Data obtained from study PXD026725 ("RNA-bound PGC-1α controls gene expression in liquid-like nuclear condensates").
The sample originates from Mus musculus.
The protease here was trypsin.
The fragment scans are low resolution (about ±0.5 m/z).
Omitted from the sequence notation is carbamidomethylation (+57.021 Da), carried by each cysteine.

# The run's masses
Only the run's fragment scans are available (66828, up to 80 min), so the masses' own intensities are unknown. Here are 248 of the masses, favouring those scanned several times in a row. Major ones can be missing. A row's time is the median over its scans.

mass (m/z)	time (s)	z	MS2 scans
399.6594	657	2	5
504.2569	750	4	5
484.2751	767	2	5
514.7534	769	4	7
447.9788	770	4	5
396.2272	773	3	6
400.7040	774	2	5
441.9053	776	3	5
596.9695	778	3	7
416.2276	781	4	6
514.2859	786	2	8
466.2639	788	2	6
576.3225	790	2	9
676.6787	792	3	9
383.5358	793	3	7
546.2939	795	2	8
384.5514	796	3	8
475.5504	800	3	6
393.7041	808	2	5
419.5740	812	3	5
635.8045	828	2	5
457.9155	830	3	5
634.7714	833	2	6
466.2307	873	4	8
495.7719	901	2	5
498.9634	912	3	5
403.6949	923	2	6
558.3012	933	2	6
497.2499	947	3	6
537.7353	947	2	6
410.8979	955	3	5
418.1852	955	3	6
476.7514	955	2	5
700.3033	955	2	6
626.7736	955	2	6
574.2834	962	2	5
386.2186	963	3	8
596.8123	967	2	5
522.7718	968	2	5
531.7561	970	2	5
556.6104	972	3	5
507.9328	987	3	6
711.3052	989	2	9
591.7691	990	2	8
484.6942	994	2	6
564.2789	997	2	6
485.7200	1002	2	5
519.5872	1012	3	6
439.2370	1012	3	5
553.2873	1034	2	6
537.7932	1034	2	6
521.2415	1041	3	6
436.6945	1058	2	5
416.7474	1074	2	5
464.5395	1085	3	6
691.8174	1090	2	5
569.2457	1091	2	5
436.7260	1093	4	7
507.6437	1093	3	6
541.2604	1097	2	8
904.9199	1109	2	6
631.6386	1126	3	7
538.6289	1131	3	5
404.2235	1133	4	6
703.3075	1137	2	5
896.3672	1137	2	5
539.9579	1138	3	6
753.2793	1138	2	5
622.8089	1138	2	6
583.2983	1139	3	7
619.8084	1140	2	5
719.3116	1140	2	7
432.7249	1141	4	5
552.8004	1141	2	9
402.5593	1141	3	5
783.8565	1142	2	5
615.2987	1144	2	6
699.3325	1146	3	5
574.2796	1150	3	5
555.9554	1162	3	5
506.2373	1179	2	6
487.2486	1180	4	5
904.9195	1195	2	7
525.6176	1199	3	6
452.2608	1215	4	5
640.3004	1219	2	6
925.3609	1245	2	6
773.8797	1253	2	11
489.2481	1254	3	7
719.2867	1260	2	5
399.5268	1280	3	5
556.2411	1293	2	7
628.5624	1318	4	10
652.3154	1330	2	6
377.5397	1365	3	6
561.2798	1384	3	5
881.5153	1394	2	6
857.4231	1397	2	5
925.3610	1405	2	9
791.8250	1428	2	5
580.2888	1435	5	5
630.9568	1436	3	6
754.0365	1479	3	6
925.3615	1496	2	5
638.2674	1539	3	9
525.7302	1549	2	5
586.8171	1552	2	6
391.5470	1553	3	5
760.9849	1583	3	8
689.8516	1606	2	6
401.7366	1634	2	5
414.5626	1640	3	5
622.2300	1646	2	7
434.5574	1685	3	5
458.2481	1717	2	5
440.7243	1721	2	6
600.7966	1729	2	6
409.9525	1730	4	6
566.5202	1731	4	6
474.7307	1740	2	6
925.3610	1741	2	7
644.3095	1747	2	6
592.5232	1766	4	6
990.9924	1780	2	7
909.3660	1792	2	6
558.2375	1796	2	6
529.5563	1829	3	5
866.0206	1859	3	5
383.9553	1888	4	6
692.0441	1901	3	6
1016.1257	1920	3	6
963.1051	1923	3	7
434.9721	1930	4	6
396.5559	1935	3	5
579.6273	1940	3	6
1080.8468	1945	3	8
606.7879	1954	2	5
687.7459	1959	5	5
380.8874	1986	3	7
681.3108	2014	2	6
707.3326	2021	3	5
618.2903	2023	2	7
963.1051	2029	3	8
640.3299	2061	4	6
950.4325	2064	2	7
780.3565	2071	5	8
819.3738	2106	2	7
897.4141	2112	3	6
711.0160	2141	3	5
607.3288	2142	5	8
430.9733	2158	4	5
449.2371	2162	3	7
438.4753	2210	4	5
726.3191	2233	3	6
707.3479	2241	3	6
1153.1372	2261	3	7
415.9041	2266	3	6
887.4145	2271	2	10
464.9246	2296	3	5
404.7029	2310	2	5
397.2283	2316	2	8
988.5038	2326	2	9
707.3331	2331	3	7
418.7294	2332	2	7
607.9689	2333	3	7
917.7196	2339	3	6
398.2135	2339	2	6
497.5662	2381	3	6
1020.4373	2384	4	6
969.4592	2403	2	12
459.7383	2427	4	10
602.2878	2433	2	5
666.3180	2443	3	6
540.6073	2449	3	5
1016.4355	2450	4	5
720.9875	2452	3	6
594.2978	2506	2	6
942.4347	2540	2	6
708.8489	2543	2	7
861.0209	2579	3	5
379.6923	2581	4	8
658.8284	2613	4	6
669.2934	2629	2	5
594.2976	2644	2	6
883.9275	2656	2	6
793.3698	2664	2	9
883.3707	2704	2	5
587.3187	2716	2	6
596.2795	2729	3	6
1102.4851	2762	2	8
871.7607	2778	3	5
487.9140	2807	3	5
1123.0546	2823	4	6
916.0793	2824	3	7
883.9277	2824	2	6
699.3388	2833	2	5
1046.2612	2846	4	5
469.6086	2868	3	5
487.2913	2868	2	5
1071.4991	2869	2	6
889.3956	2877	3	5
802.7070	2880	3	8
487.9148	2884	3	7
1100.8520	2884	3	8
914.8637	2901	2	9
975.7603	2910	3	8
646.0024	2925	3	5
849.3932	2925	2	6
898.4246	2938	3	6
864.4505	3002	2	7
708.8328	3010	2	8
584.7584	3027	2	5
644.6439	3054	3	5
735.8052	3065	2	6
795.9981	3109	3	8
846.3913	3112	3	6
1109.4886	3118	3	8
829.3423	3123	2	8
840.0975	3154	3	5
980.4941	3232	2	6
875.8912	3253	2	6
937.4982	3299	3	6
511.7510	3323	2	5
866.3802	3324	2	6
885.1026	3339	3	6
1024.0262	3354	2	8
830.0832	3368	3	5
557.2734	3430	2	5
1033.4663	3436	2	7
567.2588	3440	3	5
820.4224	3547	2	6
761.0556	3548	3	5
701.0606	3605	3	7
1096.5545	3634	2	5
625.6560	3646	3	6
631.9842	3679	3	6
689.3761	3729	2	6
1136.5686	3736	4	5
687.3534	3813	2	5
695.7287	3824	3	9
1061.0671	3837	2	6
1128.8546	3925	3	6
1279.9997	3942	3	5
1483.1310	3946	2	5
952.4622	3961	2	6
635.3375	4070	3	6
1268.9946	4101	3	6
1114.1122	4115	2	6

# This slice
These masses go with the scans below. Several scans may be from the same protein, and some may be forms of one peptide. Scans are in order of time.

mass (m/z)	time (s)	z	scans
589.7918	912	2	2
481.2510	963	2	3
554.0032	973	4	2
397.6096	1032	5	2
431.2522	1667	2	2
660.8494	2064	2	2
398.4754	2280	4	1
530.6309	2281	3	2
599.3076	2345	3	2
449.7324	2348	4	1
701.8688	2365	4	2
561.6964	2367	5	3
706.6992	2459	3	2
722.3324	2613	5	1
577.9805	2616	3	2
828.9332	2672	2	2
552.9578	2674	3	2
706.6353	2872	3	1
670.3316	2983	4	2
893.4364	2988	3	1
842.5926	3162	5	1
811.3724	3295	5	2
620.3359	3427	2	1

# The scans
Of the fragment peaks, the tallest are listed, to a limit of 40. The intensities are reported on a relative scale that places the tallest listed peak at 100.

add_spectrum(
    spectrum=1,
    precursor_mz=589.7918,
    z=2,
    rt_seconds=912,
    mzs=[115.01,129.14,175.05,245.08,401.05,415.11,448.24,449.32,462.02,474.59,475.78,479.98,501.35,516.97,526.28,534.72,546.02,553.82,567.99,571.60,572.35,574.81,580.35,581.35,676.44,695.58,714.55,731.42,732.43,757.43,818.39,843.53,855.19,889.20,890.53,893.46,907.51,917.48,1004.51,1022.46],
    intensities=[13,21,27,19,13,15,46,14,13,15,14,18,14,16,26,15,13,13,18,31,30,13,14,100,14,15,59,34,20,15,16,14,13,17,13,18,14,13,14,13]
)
Peak annotations: y1 +R at 175.05, y4 +SVS at 448.24, y8 at 893.46, y9 +E at 1022.46, b6 at 731.42, b7 +S at 818.39, b8 +V at 917.48, b9 +S at 1004.51, y2-NH3 at 245.08, a1 at 129.14, y4 isotope at 449.32, b6 isotope at 732.43
What it could be:
1. RETQTDSVSR, probability 99%
Source protein: Protein phosphatase 1 regulatory subunit 12A (Ppp1r12a, Q9DBR7)

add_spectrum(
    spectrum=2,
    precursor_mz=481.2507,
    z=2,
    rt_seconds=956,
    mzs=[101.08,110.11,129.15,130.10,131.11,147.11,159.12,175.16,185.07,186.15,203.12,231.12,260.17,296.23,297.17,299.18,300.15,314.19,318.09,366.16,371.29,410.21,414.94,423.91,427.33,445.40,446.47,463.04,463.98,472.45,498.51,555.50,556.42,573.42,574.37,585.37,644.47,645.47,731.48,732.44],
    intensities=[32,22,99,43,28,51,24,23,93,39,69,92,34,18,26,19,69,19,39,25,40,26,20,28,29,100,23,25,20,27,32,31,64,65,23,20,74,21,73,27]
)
Peak annotations: y1 +K at 147.11, y2 +L at 260.17, y4 +GK at 445.40, y5 +Q at 573.42, y6 +A at 644.47, y7 +S at 731.48, y7 2+ at 366.16, y8 2+ +D at 423.91, b2 +DD at 231.12, b3 +S at 318.09, y1-H2O at 129.15, y4-H2O at 427.33, y8-H2O 2+ at 414.94, b3-H2O at 300.15, a2 at 203.12, parent-H2O 2+ at 472.45, y4 isotope at 446.47, y5 isotope at 574.37, y6 isotope at 645.47, y7 isotope at 732.44
What it could be:
1. DDSAQGKLK, probability 99%
Source protein: Transcription factor A, mitochondrial (Tfam, P40630)

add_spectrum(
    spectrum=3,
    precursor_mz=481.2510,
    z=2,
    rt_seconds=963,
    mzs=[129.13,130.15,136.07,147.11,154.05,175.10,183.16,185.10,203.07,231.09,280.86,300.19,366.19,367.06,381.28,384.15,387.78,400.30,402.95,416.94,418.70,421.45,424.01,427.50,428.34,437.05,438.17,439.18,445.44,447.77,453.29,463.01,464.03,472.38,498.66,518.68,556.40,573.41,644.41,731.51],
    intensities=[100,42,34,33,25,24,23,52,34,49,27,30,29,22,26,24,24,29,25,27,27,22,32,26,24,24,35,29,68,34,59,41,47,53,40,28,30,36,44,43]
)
The same precursor as scan 2 and at about the same time. Recurring here: scan 2's b2, y1, y4, y5, y6, y7, y7 2+ and y8 2+.
Peak annotations: y1 +K at 147.11, y4 +GKL at 445.44, y5 +Q at 573.41, y6 +A at 644.41, y7 +S at 731.51, y7 2+ at 366.19, y8 2+ +D at 424.01, b2 +DD at 231.09, y1-H2O at 129.13, y5-NH3 at 556.40, b3-H2O at 300.19, a2 at 203.07, parent-H2O 2+ at 472.38
What it could be:
1. DDSAQGKLK, probability 99%
Source protein: Transcription factor A, mitochondrial (Tfam, P40630)

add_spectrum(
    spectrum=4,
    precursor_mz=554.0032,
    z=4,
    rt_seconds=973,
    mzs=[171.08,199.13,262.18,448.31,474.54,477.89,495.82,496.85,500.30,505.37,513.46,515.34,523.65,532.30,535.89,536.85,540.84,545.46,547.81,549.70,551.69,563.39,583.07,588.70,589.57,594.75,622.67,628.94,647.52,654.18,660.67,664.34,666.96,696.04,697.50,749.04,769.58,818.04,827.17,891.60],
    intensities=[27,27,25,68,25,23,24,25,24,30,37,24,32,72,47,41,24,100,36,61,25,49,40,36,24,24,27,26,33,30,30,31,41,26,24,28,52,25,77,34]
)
Peak annotations: y2 +SR at 262.18, y4 +SV at 448.31, y5 +D at 563.39, y6 +T at 664.34, y11 2+ at 654.18, y12 2+ +S at 697.50, y14 2+ +GS at 769.58, y14 3+ at 513.46, y15 2+ +D at 827.17, y16 2+ +E at 891.60, y16 3+ at 594.75, y18 3+ +DT at 666.96, y19 3+ +S at 696.04, b2-NH3 at 199.13, b12 2+ or y18-H2O 3+ at 660.67, parent-H2O 4+ at 549.70
What it could be:
1. QSDTEDGSSKRETQTDSVSR, probability 99%
Source protein: Protein phosphatase 1 regulatory subunit 12A (Ppp1r12a, Q9DBR7)

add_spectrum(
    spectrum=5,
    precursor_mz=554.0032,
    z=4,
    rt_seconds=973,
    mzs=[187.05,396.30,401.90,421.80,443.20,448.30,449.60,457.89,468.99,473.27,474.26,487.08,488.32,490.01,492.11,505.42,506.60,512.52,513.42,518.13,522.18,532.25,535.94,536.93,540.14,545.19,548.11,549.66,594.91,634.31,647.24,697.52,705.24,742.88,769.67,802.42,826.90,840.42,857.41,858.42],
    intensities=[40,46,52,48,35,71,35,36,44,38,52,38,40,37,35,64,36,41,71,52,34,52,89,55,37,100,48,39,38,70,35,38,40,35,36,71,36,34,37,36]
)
Same precursor as scan 4 and at about the same time. Shared peaks include scan 4's y4, y12 2+, y14 2+, y15 2+ and y16 3+.
Peak annotations: y4 at 448.30, y12 2+ at 697.52, y14 2+ +GS at 769.67, y15 2+ +D at 826.90, y16 3+ +E at 594.91, b10 2+ at 518.13, parent-H2O 4+ at 549.66
What it could be:
1. QSDTEDGSSKRETQTDSVSR, probability 90%
Source protein: Protein phosphatase 1 regulatory subunit 12A (Ppp1r12a, Q9DBR7)

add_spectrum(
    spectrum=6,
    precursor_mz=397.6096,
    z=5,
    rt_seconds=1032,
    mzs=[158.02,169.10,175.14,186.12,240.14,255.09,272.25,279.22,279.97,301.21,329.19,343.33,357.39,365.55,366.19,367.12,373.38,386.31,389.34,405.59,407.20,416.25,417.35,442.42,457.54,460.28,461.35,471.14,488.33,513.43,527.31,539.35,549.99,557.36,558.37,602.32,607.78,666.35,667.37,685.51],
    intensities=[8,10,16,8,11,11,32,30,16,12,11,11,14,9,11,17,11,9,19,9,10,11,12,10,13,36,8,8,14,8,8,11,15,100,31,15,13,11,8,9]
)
Peak annotations: y1 +R at 175.14, y2 +P at 272.25, y3 +T at 373.38, y4 +S at 460.28, y5 +P at 557.36, y5 2+ at 279.22, y6 +K at 685.51, y6 2+ at 343.33, y8 2+ +DL at 457.54, y10 2+ +GK at 549.99, b2 +NA at 186.12, b7 2+ at 386.31, y5-H2O at 539.35, b2-NH3 at 169.10, b10-H2O 2+ at 527.31, y4 isotope at 461.35, y5 isotope at 558.37
What it could be:
1. NAQKSNQN[+0.9840]GKDLKPSTPR, probability 85%
Source protein: Nucleophosmin (Npm1, Q61937)

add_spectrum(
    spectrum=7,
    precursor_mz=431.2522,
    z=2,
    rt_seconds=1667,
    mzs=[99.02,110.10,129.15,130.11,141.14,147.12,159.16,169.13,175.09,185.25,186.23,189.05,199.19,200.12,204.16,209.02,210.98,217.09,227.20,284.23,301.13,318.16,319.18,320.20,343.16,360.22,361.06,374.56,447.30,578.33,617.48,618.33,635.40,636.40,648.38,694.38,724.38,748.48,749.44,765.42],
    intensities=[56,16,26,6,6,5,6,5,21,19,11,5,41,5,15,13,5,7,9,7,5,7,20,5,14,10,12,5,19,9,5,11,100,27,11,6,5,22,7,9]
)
Peak annotations: y1 +R at 175.09, y3 +GK at 360.22, y4 +S at 447.30, y5 +M at 578.33, y6 +G at 635.40, y6 2+ at 318.16, y7 +L at 748.48, b2 +LL at 227.20, b3 +G at 284.23, y3-NH3 at 343.16, y6-H2O at 617.48, y6-NH3 at 618.33, a2 at 199.19, y6 isotope at 636.40, y7 isotope at 749.44
What it could be:
1. LLGMSGKR, probability 99%
Source protein: Nucleophosmin (Npm1, Q61937)

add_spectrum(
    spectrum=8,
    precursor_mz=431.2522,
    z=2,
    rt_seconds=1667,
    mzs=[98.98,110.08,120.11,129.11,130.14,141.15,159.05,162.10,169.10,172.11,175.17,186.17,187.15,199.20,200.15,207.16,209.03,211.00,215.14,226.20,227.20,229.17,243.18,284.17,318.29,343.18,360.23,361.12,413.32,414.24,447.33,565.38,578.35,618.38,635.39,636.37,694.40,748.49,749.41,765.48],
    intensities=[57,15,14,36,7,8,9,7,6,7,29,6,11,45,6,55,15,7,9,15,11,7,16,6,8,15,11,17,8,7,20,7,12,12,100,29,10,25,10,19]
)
Same precursor as scan 7 and at about the same time. Recurring here: scan 7's b3, y1, y3, y4, y5, y6, y6 2+ and y7.
Peak annotations: y1 +R at 175.17, y3 +GK at 360.23, y4 +S at 447.33, y5 +M at 578.35, y6 +G at 635.39, y6 2+ at 318.29, y7 +L at 748.49, b2 +LL at 227.20, b3 +G at 284.17, y3-NH3 at 343.18, y6-NH3 at 618.38, a2 at 199.20, y6 isotope at 636.37, y7 isotope at 749.41
What it could be:
1. LLGMSGKR, probability 99%
Source protein: Nucleophosmin (Npm1, Q61937)

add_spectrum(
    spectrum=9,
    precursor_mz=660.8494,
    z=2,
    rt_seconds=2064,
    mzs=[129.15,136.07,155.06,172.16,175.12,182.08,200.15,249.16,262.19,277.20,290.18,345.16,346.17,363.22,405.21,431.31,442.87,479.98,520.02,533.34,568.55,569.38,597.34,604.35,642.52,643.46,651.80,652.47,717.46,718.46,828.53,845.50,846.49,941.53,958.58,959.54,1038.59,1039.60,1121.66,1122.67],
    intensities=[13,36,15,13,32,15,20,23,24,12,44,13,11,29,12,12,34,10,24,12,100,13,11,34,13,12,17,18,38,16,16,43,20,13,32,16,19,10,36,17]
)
Peak annotations: y1 +R at 175.12, y2 +D at 290.18, y3 +D at 405.21, y4 +K at 533.34, y5 +A at 604.35, y6 +L at 717.46, y7 +Q at 845.50, y8 +I at 958.58, y8 2+ at 479.98, y9 +Y at 1121.66, b2 +QA at 200.15, b3 +Y at 363.22, y7-NH3 at 828.53, y8-NH3 at 941.53, b2-H2O at 182.08, b3-H2O at 345.16, a2 at 172.16, parent-H2O 2+ at 651.80, Y immonium at 136.07, y6 isotope at 718.46, y7 isotope at 846.49, y8 isotope at 959.54, y9 isotope at 1122.67
What it could be:
1. QAYIQLAKDDR, probability 99%
Source protein: Transcription factor A, mitochondrial (Tfam, P40630)

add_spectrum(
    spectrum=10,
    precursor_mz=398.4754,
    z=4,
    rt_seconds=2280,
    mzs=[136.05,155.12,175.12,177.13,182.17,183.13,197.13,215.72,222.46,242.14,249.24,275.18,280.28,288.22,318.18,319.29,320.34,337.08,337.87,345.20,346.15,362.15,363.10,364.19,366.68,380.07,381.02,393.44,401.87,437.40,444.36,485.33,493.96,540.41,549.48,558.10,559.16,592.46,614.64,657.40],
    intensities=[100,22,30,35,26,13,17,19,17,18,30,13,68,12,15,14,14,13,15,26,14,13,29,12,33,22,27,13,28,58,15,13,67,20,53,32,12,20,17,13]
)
Peak annotations: y1 +R at 175.12, y2 +I at 288.22, y3 +R at 444.36, y4 2+ +D at 280.28, y5 2+ +D at 337.87, y6 2+ +K at 401.87, y7 2+ +A at 437.40, y8 2+ +L at 493.96, y9 2+ +Q at 558.10, y10 2+ +I at 614.64, b3 +QAY at 363.10, b3-H2O at 345.20, b2-H2O or b3 2+ at 182.17, Y immonium at 136.05
What it could be:
1. QAYIQLAKDDRIR selected as M+1, probability 99%
Source protein: Transcription factor A, mitochondrial (Tfam, P40630)

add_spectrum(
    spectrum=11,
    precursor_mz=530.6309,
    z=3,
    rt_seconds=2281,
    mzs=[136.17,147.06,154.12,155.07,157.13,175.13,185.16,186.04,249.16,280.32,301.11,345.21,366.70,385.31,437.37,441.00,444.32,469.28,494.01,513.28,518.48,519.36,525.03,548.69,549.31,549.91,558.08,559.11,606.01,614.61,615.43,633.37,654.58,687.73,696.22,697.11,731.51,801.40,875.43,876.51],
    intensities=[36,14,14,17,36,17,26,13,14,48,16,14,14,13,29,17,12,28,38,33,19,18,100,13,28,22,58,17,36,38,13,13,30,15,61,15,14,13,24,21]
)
Peak annotations: y1 +R at 175.13, y3 +RI at 444.32, y4 2+ +D at 280.32, y7 2+ +AKD at 437.37, y8 2+ +L at 494.01, y9 2+ +Q at 558.08, y10 2+ +I at 614.61, y11 2+ +Y at 696.22, y12 2+ +A at 731.51, y1-H2O at 157.13, b3-H2O at 345.21, parent-H2O 3+ at 525.03, Y immonium at 136.17
What it could be:
1. QAYIQLAKDDRIR, probability 99%
Source protein: Transcription factor A, mitochondrial (Tfam, P40630)

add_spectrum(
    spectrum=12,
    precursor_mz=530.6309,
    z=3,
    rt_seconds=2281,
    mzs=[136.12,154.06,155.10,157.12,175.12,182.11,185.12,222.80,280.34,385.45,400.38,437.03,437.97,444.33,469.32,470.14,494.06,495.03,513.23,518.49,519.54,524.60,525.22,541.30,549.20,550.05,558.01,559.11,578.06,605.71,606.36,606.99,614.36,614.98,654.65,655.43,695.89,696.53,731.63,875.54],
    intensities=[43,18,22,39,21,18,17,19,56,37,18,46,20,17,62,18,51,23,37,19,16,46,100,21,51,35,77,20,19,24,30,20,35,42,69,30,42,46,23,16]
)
The same precursor as scan 11 and at about the same time. Shared peaks include that scan's y3, y4 2+, y7 2+, y8 2+, y9 2+, y10 2+, y11 2+ and y12 2+.
Peak annotations: y1 +R at 175.12, y3 +RI at 444.33, y3 2+ at 222.80, y4 2+ +D at 280.34, y7 2+ +AKD at 437.03, y8 2+ +L at 494.06, y9 2+ +Q at 558.01, y10 2+ +I at 614.36, y11 2+ +Y at 695.89, y12 2+ +A at 731.63, y1-H2O at 157.12, y4-H2O at 541.30, b2-H2O or b3 2+ at 182.11, parent-H2O 3+ at 524.60, Y immonium at 136.12
What it could be:
1. QAYIQLAKDDRIR, probability 99%
Source protein: Transcription factor A, mitochondrial (Tfam, P40630)

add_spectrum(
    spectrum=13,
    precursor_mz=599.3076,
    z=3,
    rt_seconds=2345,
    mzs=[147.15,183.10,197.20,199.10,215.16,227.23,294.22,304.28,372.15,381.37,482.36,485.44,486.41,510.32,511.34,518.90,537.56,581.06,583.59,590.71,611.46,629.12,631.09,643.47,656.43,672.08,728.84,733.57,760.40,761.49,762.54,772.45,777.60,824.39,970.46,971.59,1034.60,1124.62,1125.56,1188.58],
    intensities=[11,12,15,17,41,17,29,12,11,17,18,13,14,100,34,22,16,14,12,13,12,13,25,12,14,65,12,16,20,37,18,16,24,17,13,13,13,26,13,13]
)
Peak annotations: y1 +K at 147.15, y2 +F at 294.22, y6 at 772.45, y10 2+ at 629.12, y12 2+ +EA at 728.84, y12 3+ at 486.41, y13 2+ +P at 777.60, y13 3+ at 518.90, a2 at 215.16
What it could be:
1. ELPEAEKKVYEADFK, probability 90%
Source protein: Transcription factor A, mitochondrial (Tfam, P40630)

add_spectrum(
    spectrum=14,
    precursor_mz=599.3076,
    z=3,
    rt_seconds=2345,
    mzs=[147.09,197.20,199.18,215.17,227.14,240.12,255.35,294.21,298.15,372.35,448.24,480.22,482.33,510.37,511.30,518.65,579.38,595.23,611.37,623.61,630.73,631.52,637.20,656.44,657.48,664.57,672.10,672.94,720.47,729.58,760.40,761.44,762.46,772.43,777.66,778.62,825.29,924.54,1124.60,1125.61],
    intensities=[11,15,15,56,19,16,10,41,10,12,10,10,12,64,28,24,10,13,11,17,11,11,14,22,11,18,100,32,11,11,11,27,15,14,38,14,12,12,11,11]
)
The same precursor as scan 13 and at about the same time. The peaks in common include that scan's y1, y2, y6, y13 2+ and y13 3+.
Peak annotations: y1 +K at 147.09, y2 +F at 294.21, y4 +AD at 480.22, y6 +YE at 772.43, y11 2+ at 664.57, y13 2+ +PE at 777.66, y13 3+ at 518.65, a2 at 215.17
What it could be:
1. ELPEAEKKVYEADFK, probability 90%
Source protein: Transcription factor A, mitochondrial (Tfam, P40630)

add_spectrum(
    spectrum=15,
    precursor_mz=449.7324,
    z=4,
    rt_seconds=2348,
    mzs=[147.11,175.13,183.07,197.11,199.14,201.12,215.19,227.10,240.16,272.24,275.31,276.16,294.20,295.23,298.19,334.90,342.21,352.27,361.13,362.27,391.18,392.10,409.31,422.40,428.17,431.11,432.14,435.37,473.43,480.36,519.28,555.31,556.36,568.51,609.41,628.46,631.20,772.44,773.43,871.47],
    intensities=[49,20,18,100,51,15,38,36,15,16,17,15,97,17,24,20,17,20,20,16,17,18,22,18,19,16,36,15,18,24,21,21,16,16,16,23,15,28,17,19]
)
Same neutral mass as scan 13, in a different charge state and at about the same time. The peaks in common include that scan's y1, y2 and y6.
Peak annotations: y1 +K at 147.11, y2 +F at 294.20, y3 +D at 409.31, y4 +A at 480.36, y5 +E at 609.41, y6 +Y at 772.44, y7 +V at 871.47, a2 at 215.19, y6 isotope at 773.43
What it could be:
1. ELPEAEKKVYEADFK, probability 99%
Source protein: Transcription factor A, mitochondrial (Tfam, P40630)

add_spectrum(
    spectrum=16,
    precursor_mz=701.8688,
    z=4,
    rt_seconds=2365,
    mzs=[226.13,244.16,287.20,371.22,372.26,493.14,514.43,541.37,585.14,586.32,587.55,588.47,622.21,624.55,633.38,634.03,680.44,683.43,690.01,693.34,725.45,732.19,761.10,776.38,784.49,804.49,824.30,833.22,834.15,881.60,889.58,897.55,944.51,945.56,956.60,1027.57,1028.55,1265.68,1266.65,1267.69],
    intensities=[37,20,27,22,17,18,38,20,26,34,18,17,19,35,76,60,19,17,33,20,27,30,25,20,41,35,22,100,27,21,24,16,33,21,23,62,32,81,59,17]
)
Peak annotations: y3 +HSK at 371.22, y5 +SQ at 586.32, y9 at 944.51, y10 2+ +H at 541.37, y11 2+ +S at 585.14, y12 +P at 1265.68, y12 2+ at 633.38, y13 2+ +L at 690.01, y14 2+ +A at 725.45, y15 2+ +A at 761.10, y16 2+ +S at 804.49, y17 2+ +G at 833.22, y18 2+ +L at 889.58, y27 3+ at 897.55, b2 +DK at 244.16, b9 at 956.60, b10 +A at 1027.57, b10 2+ at 514.43, b2-H2O at 226.13, y9 isotope at 945.56, b10 isotope at 1028.55, y12 isotope at 1266.65
What it could be:
1. DKPKLSASEALGSAALPSHSSAISQHSK, probability 99%
Source protein: Alpha-ketoglutarate dehydrogenase component 4 (Kgd4, Q9CQX8)

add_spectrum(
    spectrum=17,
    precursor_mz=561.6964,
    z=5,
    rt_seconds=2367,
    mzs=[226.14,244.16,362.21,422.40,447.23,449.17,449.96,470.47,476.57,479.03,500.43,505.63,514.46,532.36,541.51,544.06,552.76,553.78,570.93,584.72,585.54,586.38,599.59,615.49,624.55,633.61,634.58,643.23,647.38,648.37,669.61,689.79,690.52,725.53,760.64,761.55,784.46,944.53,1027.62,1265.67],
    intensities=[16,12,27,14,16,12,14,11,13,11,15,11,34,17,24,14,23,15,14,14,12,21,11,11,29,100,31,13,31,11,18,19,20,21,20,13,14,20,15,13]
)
Same neutral mass as scan 16, at another charge and at about the same time. The peaks in common include that scan's b2, b10, y5, y9, y10 2+, y12, y12 2+ and y14 2+.
Peak annotations: y5 at 586.38, y9 at 944.53, y10 2+ +H at 541.51, y12 +PS at 1265.67, y12 2+ at 633.61, y14 2+ +AL at 725.53, b2 +DK at 244.16, b9 2+ at 479.03, b10 +A at 1027.62, b11 2+ +L at 570.93, b12 2+ +G at 599.59, b13 2+ +S at 643.23, b15 3+ +AA at 476.57, b2-H2O at 226.14, b6 or b14-H2O 2+ at 669.61
What it could be:
1. DKPKLSASEALGSAALPSHSSAISQHSK, probability 99%
Source protein: Alpha-ketoglutarate dehydrogenase component 4 (Kgd4, Q9CQX8)

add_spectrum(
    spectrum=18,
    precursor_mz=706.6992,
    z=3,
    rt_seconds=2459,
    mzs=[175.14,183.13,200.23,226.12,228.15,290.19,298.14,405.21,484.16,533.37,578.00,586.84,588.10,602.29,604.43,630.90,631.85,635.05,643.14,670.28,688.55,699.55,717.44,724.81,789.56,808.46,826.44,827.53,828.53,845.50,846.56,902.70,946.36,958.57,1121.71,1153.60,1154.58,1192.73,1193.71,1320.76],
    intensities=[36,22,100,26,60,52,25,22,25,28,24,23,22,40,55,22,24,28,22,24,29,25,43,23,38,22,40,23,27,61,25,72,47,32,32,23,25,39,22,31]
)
Against scan 9, the neutral mass is about 797.39 Da heavier. Recurring here: that scan's y2, y3, y4, y5, y6, y7, y8 and y9.
Peak annotations: y1 +R at 175.14, y2 +D at 290.19, y3 +D at 405.21, y4 +K at 533.37, y5 +A at 604.43, y6 +L at 717.44, y7 +Q at 845.50, y8 +I at 958.57, y9 +Y at 1121.71, y10 +A at 1192.73, y11 +Q at 1320.76, y12 2+ +K at 724.81, y13 2+ +E at 789.56, y15 2+ +PE at 902.70, y15 3+ at 602.29, y16 2+ +S at 946.36, b2 +NL at 228.15, b6 at 670.28, y7-NH3 at 828.53, y10-H2O 2+ at 588.10, b3-NH3 at 298.14, a2 at 200.23, y7 isotope at 846.56, y10 isotope at 1193.71
What it could be:
1. NLSPEEKQAYIQLAKDDR, probability 99%
Source protein: Transcription factor A, mitochondrial (Tfam, P40630)

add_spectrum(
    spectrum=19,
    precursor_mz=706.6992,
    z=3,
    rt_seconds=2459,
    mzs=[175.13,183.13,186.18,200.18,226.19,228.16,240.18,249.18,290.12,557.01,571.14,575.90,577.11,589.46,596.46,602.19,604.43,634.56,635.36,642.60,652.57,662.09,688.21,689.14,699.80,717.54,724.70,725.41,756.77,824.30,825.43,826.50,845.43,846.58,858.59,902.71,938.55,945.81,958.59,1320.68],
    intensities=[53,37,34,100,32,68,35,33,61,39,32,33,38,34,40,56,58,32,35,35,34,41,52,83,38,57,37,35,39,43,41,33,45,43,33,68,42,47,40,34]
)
Same precursor as scan 18 and at about the same time. The peaks in common include scan 18's y2, y5, y6, y7, y8, y11, y15 2+ and y15 3+.
Peak annotations: y1 +R at 175.13, y2 +D at 290.12, y5 +AKD at 604.43, y6 +L at 717.54, y7 +Q at 845.43, y8 +I at 958.59, y11 +QAY at 1320.68, y15 2+ at 902.71, y15 3+ at 602.19, y16 2+ +S at 945.81, b2 +NL at 228.16, a2 at 200.18
What it could be:
1. NLSPEEKQAYIQLAKDDR, probability 99%
Source protein: Transcription factor A, mitochondrial (Tfam, P40630)

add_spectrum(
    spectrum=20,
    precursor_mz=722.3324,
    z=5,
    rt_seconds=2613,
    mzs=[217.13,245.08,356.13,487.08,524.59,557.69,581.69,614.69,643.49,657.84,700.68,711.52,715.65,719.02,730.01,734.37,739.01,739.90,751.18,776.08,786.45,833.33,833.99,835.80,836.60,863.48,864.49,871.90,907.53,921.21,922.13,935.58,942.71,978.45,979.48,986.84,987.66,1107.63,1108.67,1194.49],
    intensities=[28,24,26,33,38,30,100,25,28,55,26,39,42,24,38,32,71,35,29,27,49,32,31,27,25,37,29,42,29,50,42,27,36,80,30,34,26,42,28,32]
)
Peak annotations: y6 at 734.37, y7 +E at 863.48, y8 +D at 978.45, y10 +SE at 1194.49, b14 2+ at 730.01, b15 2+ +L at 786.45, b16 2+ +V at 835.80, b16 3+ at 557.69, b17 2+ +A at 871.90, b17 3+ at 581.69, b18 2+ +V at 921.21, b18 3+ at 614.69, b20 3+ +EE at 700.68, b21 2+ +D at 1107.63, b21 3+ at 739.01, parent-H2O 5+ at 719.02, y8 isotope at 979.48
What it could be:
1. LKCGSGPVHISGQHLVAVEEDAESEDEDEEDVK, probability 90%
Source protein: Nucleophosmin (Npm1, Q61937)

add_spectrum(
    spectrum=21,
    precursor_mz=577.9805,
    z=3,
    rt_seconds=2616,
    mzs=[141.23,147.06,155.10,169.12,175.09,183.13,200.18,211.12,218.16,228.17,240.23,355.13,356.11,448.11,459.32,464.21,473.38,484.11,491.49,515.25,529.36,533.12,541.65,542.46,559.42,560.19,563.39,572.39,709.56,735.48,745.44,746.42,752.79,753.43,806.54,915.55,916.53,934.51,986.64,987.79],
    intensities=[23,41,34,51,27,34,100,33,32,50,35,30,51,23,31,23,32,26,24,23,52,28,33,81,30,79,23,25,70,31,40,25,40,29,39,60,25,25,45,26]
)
Compared with scan 18, the neutral mass is about 386.16 Da lighter. Shared peaks include that scan's b2. Moved by the same mass: scan 18's y4 to 147.06 (y1 here), y5 to 218.16 (y2 here), y7 to 459.32 (y4 here), y8 to 572.39 (y5 here), y9 to 735.48 (y6 here).
Peak annotations: y1 +K at 147.06, y2 +A at 218.16, y4 +QL at 459.32, y5 +I at 572.39, y6 +Y at 735.48, y7 +A at 806.54, y8 +Q at 934.51, y9 3+ +K at 355.13, y12 2+ +PEE at 709.56, y12 3+ at 473.38, y13 2+ +S at 752.79, b2 +NL at 228.17, b8 2+ at 464.21, b2-NH3 at 211.12, a2 or y2-H2O at 200.18
What it could be:
1. NLSPEEKQAYIQLAK, probability 99%
Source protein: Transcription factor A, mitochondrial (Tfam, P40630)

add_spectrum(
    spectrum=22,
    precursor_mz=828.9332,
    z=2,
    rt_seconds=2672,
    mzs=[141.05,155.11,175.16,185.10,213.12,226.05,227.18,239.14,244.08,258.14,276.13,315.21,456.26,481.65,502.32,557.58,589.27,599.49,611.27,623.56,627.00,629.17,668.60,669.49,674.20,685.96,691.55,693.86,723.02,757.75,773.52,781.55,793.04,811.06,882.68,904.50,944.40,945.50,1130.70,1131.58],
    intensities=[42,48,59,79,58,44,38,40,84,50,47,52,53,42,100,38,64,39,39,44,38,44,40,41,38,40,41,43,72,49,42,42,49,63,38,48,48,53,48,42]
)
Peak annotations: y2 +EK at 276.13, y4 +PE at 502.32, y5 +S at 589.27, y8 +KNL at 944.40, y9 +W at 1130.70, y12 2+ +NEA at 723.02, b2 +LV at 213.12, b4 +NE at 456.26, b11 2+ at 627.00, b12 2+ +E at 691.55, a2 at 185.10, y9 isotope at 1131.58
What it could be:
1. LVNEAWKNLSPEEK, probability 99%
Source protein: Transcription factor A, mitochondrial (Tfam, P40630)

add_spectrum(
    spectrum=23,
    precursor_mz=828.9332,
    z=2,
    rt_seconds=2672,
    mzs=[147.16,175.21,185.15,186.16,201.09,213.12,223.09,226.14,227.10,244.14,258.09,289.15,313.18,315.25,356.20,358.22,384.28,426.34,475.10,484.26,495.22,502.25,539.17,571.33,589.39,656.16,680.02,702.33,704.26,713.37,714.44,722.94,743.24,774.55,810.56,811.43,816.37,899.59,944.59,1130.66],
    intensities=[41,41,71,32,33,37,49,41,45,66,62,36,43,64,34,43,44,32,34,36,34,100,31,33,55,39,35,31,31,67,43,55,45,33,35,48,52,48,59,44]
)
Same precursor as scan 22 and at about the same time. The peaks in common include scan 22's b2, y4, y5, y8, y9 and y12 2+.
Peak annotations: y1 +K at 147.16, y4 +PEE at 502.25, y5 +S at 589.39, y6 +L at 702.33, y7 +N at 816.37, y8 +K at 944.59, y9 +W at 1130.66, y12 2+ +NEA at 722.94, b2 +LV at 213.12, b6 at 713.37, a2 at 185.15
What it could be:
1. LVNEAWKNLSPEEK, probability 99%
Source protein: Transcription factor A, mitochondrial (Tfam, P40630)

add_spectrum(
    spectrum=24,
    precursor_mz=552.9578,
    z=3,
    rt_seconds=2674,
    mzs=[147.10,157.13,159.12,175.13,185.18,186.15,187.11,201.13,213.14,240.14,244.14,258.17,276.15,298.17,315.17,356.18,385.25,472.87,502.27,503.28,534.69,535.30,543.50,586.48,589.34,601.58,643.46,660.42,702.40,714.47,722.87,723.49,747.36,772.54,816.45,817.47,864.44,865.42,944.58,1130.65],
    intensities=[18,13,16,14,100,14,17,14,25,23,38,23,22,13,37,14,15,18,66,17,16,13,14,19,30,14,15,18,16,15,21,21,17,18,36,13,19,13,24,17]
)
Same neutral mass as scan 22, at another charge and at about the same time. Shared peaks include scan 22's b2, y2, y4, y5, y8, y9 and y12 2+.
Peak annotations: y1 +K at 147.10, y2 +E at 276.15, y4 +PE at 502.27, y5 +S at 589.34, y6 +L at 702.40, y7 +N at 816.45, y8 +K at 944.58, y8 2+ at 472.87, y9 +W at 1130.65, y10 2+ +A at 601.58, y12 2+ +NE at 722.87, y13 2+ +V at 772.54, b2 +LV at 213.14, b9 2+ at 534.69, y2-H2O at 258.17, a2 at 185.18, b13-NH3 2+ or b13-H2O 2+ at 747.36, W immonium at 159.12, y4 isotope at 503.28, y7 isotope at 817.47
What it could be:
1. LVNEAWKNLSPEEK, probability 99%
Source protein: Transcription factor A, mitochondrial (Tfam, P40630)

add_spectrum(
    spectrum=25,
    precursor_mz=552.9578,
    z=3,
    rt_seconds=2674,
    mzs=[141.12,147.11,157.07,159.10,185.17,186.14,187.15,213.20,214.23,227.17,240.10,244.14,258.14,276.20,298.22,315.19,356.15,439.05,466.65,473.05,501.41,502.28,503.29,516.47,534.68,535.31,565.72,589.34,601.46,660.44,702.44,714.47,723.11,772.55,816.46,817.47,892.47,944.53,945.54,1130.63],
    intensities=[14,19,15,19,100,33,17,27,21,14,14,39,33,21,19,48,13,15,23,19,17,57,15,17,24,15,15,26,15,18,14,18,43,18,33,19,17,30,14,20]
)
Same precursor as scan 24 and at about the same time. Recurring here: that scan's y6, y7, y8, y8 2+, y9, y10 2+, y12 2+ and y13 2+.
Peak annotations: y1 +K at 147.11, y2 +E at 276.20, y4 +PE at 502.28, y5 +S at 589.34, y6 +L at 702.44, y7 +N at 816.46, y8 +K at 944.53, y8 2+ at 473.05, y9 +W at 1130.63, y9 2+ at 565.72, y10 2+ +A at 601.46, y12 2+ +NE at 723.11, y13 2+ +V at 772.55, b2 +LV at 213.20, b9 2+ at 534.68, y2-H2O at 258.14, a2 at 185.17, W immonium at 159.10, y4 isotope at 503.29, y7 isotope at 817.47, y8 isotope at 945.54
What it could be:
1. LVNEAWKNLSPEEK, probability 99%
Source protein: Transcription factor A, mitochondrial (Tfam, P40630)

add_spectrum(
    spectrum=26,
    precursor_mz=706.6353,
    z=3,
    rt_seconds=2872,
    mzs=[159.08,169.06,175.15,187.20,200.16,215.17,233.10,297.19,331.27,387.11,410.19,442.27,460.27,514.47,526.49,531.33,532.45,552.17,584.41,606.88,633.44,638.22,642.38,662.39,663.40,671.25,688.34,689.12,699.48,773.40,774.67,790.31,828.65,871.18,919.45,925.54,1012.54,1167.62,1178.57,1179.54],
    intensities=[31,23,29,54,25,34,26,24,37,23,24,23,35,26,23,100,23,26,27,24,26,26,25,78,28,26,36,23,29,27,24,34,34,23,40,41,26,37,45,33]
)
Peak annotations: y1 +R at 175.15, y3 +VG at 331.27, y4 +E at 460.27, y5 +A at 531.33, y6 +M at 662.39, y7 +Q at 790.31, y8 +E at 919.45, y2-NH3 at 215.17, y4-H2O at 442.27, y7-NH3 at 773.40, W immonium at 159.08, y5 isotope at 532.45, y6 isotope at 663.40
What it could be:
1. YDNEM[+15.9949]KSWEEQMAEVGR, probability 98%
Source protein: Transcription factor A, mitochondrial (Tfam, P40630)

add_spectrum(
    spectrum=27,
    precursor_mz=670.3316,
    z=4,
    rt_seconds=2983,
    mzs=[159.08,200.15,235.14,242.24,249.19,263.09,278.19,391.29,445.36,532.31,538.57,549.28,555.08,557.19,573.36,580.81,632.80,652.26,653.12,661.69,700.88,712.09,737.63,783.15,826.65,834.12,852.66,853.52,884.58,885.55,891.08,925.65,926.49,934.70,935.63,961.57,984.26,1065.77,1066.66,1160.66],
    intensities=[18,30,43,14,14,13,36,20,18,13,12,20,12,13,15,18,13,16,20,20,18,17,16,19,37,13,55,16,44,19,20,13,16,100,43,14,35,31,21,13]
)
Peak annotations: y4 at 445.36, y5 +Q at 573.36, y9 at 961.57, y11 +AK at 1160.66, y11 2+ at 580.81, y14 2+ +FQE at 783.15, y15 2+ +S at 826.65, y16 2+ +E at 891.08, y17 2+ +S at 934.70, y18 2+ +V at 984.26, y19 2+ +Y at 1065.77, b2 +SA at 159.08, b5 +YNI at 549.28, b6 +Y at 712.09, y2-H2O at 242.24, y17-H2O 2+ at 925.65, b5-NH3 at 532.31
What it could be:
1. SAYNIYVSESFQEAKDDSAQGKLK, probability 90%
Source protein: Transcription factor A, mitochondrial (Tfam, P40630)

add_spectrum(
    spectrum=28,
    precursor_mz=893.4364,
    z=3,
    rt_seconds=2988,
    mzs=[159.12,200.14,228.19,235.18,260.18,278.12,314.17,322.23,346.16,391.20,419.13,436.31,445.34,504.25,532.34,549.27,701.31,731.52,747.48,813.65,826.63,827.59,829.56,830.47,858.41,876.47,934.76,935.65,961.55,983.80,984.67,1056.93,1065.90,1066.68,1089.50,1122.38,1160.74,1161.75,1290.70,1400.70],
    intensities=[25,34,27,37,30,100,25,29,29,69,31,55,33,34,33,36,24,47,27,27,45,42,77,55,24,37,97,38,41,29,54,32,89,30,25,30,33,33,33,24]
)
Same neutral mass as scan 27, at another charge and at about the same time. Shared peaks include scan 27's b5, y4, y9, y11, y15 2+, y17 2+, y18 2+ and y19 2+.
Peak annotations: y2 +LK at 260.18, y4 +GK at 445.34, y7 +SAQ at 731.52, y9 +DD at 961.55, y10 +K at 1089.50, y11 +A at 1160.74, y15 2+ at 826.63, y17 2+ +SE at 934.76, y18 2+ +V at 983.80, y19 2+ +Y at 1065.90, y20 2+ +I at 1122.38, b2 +SA at 159.12, b3 +Y at 322.23, b4 +N at 436.31, b5 +I at 549.27, y13-NH3 at 1400.70, b5-NH3 at 532.34
What it could be:
1. SAYNIYVSESFQEAKDDSAQGKLK, probability 99%
Source protein: Transcription factor A, mitochondrial (Tfam, P40630)

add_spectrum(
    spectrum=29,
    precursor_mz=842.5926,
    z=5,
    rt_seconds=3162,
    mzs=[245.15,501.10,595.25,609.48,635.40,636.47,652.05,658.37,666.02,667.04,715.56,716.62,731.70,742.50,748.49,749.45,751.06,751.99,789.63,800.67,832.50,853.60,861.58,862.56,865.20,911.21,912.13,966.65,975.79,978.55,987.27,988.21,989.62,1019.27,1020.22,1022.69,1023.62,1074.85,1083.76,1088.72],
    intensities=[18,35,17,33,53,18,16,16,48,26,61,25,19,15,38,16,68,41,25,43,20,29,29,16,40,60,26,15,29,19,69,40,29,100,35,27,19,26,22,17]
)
Peak annotations: y6 at 635.40, y7 +L at 748.49, y8 +L at 861.58, y9 +K at 989.62, y10 +V at 1088.72, y13 2+ +EED at 731.70, y15 2+ +ED at 853.60, y16 2+ +D at 911.21, y17 2+ +E at 975.79, y18 2+ +S at 1019.27, y19 2+ +E at 1083.76, b12 2+ at 609.48, b13 2+ +L at 666.02, b14 2+ +V at 715.56, b15 2+ +A at 751.06, b16 2+ +V at 800.67, b17 2+ +E at 865.20, b19 2+ +ED at 987.27, b20 2+ +A at 1022.69, y6 isotope at 636.47, y7 isotope at 749.45, y8 isotope at 862.56
What it could be:
1. CGSGPVHISGQHLVAVEEDAESEDEDEEDVKLLGMSGKR, probability 99%
Source protein: Nucleophosmin (Npm1, Q61937)

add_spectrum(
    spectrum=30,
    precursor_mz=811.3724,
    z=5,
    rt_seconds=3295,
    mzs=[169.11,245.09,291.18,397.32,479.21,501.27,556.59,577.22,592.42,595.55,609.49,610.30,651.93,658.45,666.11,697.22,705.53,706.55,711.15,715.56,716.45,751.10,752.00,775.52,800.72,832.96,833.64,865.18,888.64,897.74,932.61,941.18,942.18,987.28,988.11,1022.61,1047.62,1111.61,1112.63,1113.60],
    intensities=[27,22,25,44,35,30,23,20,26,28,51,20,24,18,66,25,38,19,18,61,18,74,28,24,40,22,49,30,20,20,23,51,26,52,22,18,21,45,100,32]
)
Compared with scan 29, this peptide measures about 156.10 Da lighter. Shared peaks include scan 29's b12 2+, b13 2+, b14 2+, b15 2+, b16 2+, b17 2+, b19 2+ and b20 2+. Moved by the same mass: that scan's y6 to 479.21 (y5 here), y7 to 592.42 (y6 here), y8 to 705.53 (y7 here), y9 to 833.64 (y8 here), y10 to 932.61 (y9 here).
Peak annotations: y3 +SGK at 291.18, y5 +GM at 479.21, y6 +L at 592.42, y7 +L at 705.53, y8 +K at 833.64, y9 +V at 932.61, y10 +D at 1047.62, y13 2+ +DEE at 711.15, y14 2+ +E at 775.52, y15 2+ +D at 832.96, y16 2+ +E at 897.74, y17 2+ +S at 941.18, b12 2+ at 609.49, b13 2+ +L at 666.11, b14 2+ +V at 715.56, b15 2+ +A at 751.10, b16 2+ +V at 800.72, b17 2+ +E at 865.18, b19 2+ +ED at 987.28, b19 3+ at 658.45, b20 2+ +A at 1022.61, y7 isotope at 706.55
What it could be:
1. CGSGPVHISGQHLVAVEEDAESEDEDEEDVKLLGMSGK, probability 99%
Source protein: Nucleophosmin (Npm1, Q61937)

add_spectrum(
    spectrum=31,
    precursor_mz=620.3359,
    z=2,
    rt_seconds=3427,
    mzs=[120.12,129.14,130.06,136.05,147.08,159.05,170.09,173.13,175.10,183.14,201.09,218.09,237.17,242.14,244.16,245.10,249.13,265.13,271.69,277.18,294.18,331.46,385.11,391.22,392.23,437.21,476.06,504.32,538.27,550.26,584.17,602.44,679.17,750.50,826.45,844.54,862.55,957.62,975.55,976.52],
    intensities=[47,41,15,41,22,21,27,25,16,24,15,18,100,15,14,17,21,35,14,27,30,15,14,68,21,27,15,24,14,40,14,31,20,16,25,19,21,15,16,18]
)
Peak annotations: y1 +K at 147.08, y2 +F at 294.18, y3 +P at 391.22, y4 +L at 504.32, y7 +QTE at 862.55, y8 +I at 975.55, b2 +TY at 265.13, y1-H2O at 129.14, y2-NH3 at 277.18, a2 at 237.17, F immonium at 120.12, Y immonium at 136.05, y3 isotope at 392.23
What it could be:
1. TYIQTELPFK, probability 95%
Source protein: Protein Wiz (Wiz, O88286)

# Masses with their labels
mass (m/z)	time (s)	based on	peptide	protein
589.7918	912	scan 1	RETQTDSVSR	Ppp1r12a
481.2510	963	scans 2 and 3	DDSAQGKLK	Tfam
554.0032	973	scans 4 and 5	QSDTEDGSSKRETQTDSVSR	Ppp1r12a
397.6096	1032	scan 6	NAQKSNQN[+0.9840]GKDLKPSTPR	Npm1
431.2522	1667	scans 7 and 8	LLGMSGKR	Npm1
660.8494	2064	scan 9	QAYIQLAKDDR	Tfam
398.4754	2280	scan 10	QAYIQLAKDDRIR selected as M+1	Tfam
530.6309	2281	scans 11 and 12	QAYIQLAKDDRIR	Tfam
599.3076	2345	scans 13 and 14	ELPEAEKKVYEADFK	Tfam
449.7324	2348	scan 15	ELPEAEKKVYEADFK	Tfam
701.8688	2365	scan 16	DKPKLSASEALGSAALPSHSSAISQHSK	Kgd4
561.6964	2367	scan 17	DKPKLSASEALGSAALPSHSSAISQHSK	Kgd4
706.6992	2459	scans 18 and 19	NLSPEEKQAYIQLAKDDR	Tfam
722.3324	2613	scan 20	LKCGSGPVHISGQHLVAVEEDAESEDEDEEDVK	Npm1
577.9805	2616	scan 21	NLSPEEKQAYIQLAK	Tfam
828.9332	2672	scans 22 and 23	LVNEAWKNLSPEEK	Tfam
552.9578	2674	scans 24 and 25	LVNEAWKNLSPEEK	Tfam
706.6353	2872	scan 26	YDNEM[+15.9949]KSWEEQMAEVGR	Tfam
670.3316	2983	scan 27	SAYNIYVSESFQEAKDDSAQGKLK	Tfam
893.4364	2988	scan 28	SAYNIYVSESFQEAKDDSAQGKLK	Tfam
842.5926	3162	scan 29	CGSGPVHISGQHLVAVEEDAESEDEDEEDVKLLGMSGKR	Npm1
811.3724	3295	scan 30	CGSGPVHISGQHLVAVEEDAESEDEDEEDVKLLGMSGK	Npm1
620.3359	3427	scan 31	TYIQTELPFK	Wiz

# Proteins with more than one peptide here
- Scans 1, 4 and 5: 2 peptides of Protein phosphatase 1 regulatory subunit 12A (Ppp1r12a, Q9DBR7). These scans cover residues 869-888 of its 1029 residues.
- Scans 2, 3, 9, 10, 11, 12, 13, 14, 15, 18, 19, 21, 22, 23, 24, 25, 26, 27 and 28: 9 peptides of Transcription factor A, mitochondrial (Tfam, P40630). These scans cover residues 89-103 and 159-226 of its 243 residues.
- Scans 6, 7, 8, 20, 29 and 30: 5 peptides of Nucleophosmin (Npm1, Q61937). These scans cover residues 102-142 and 202-219 of its 292 residues.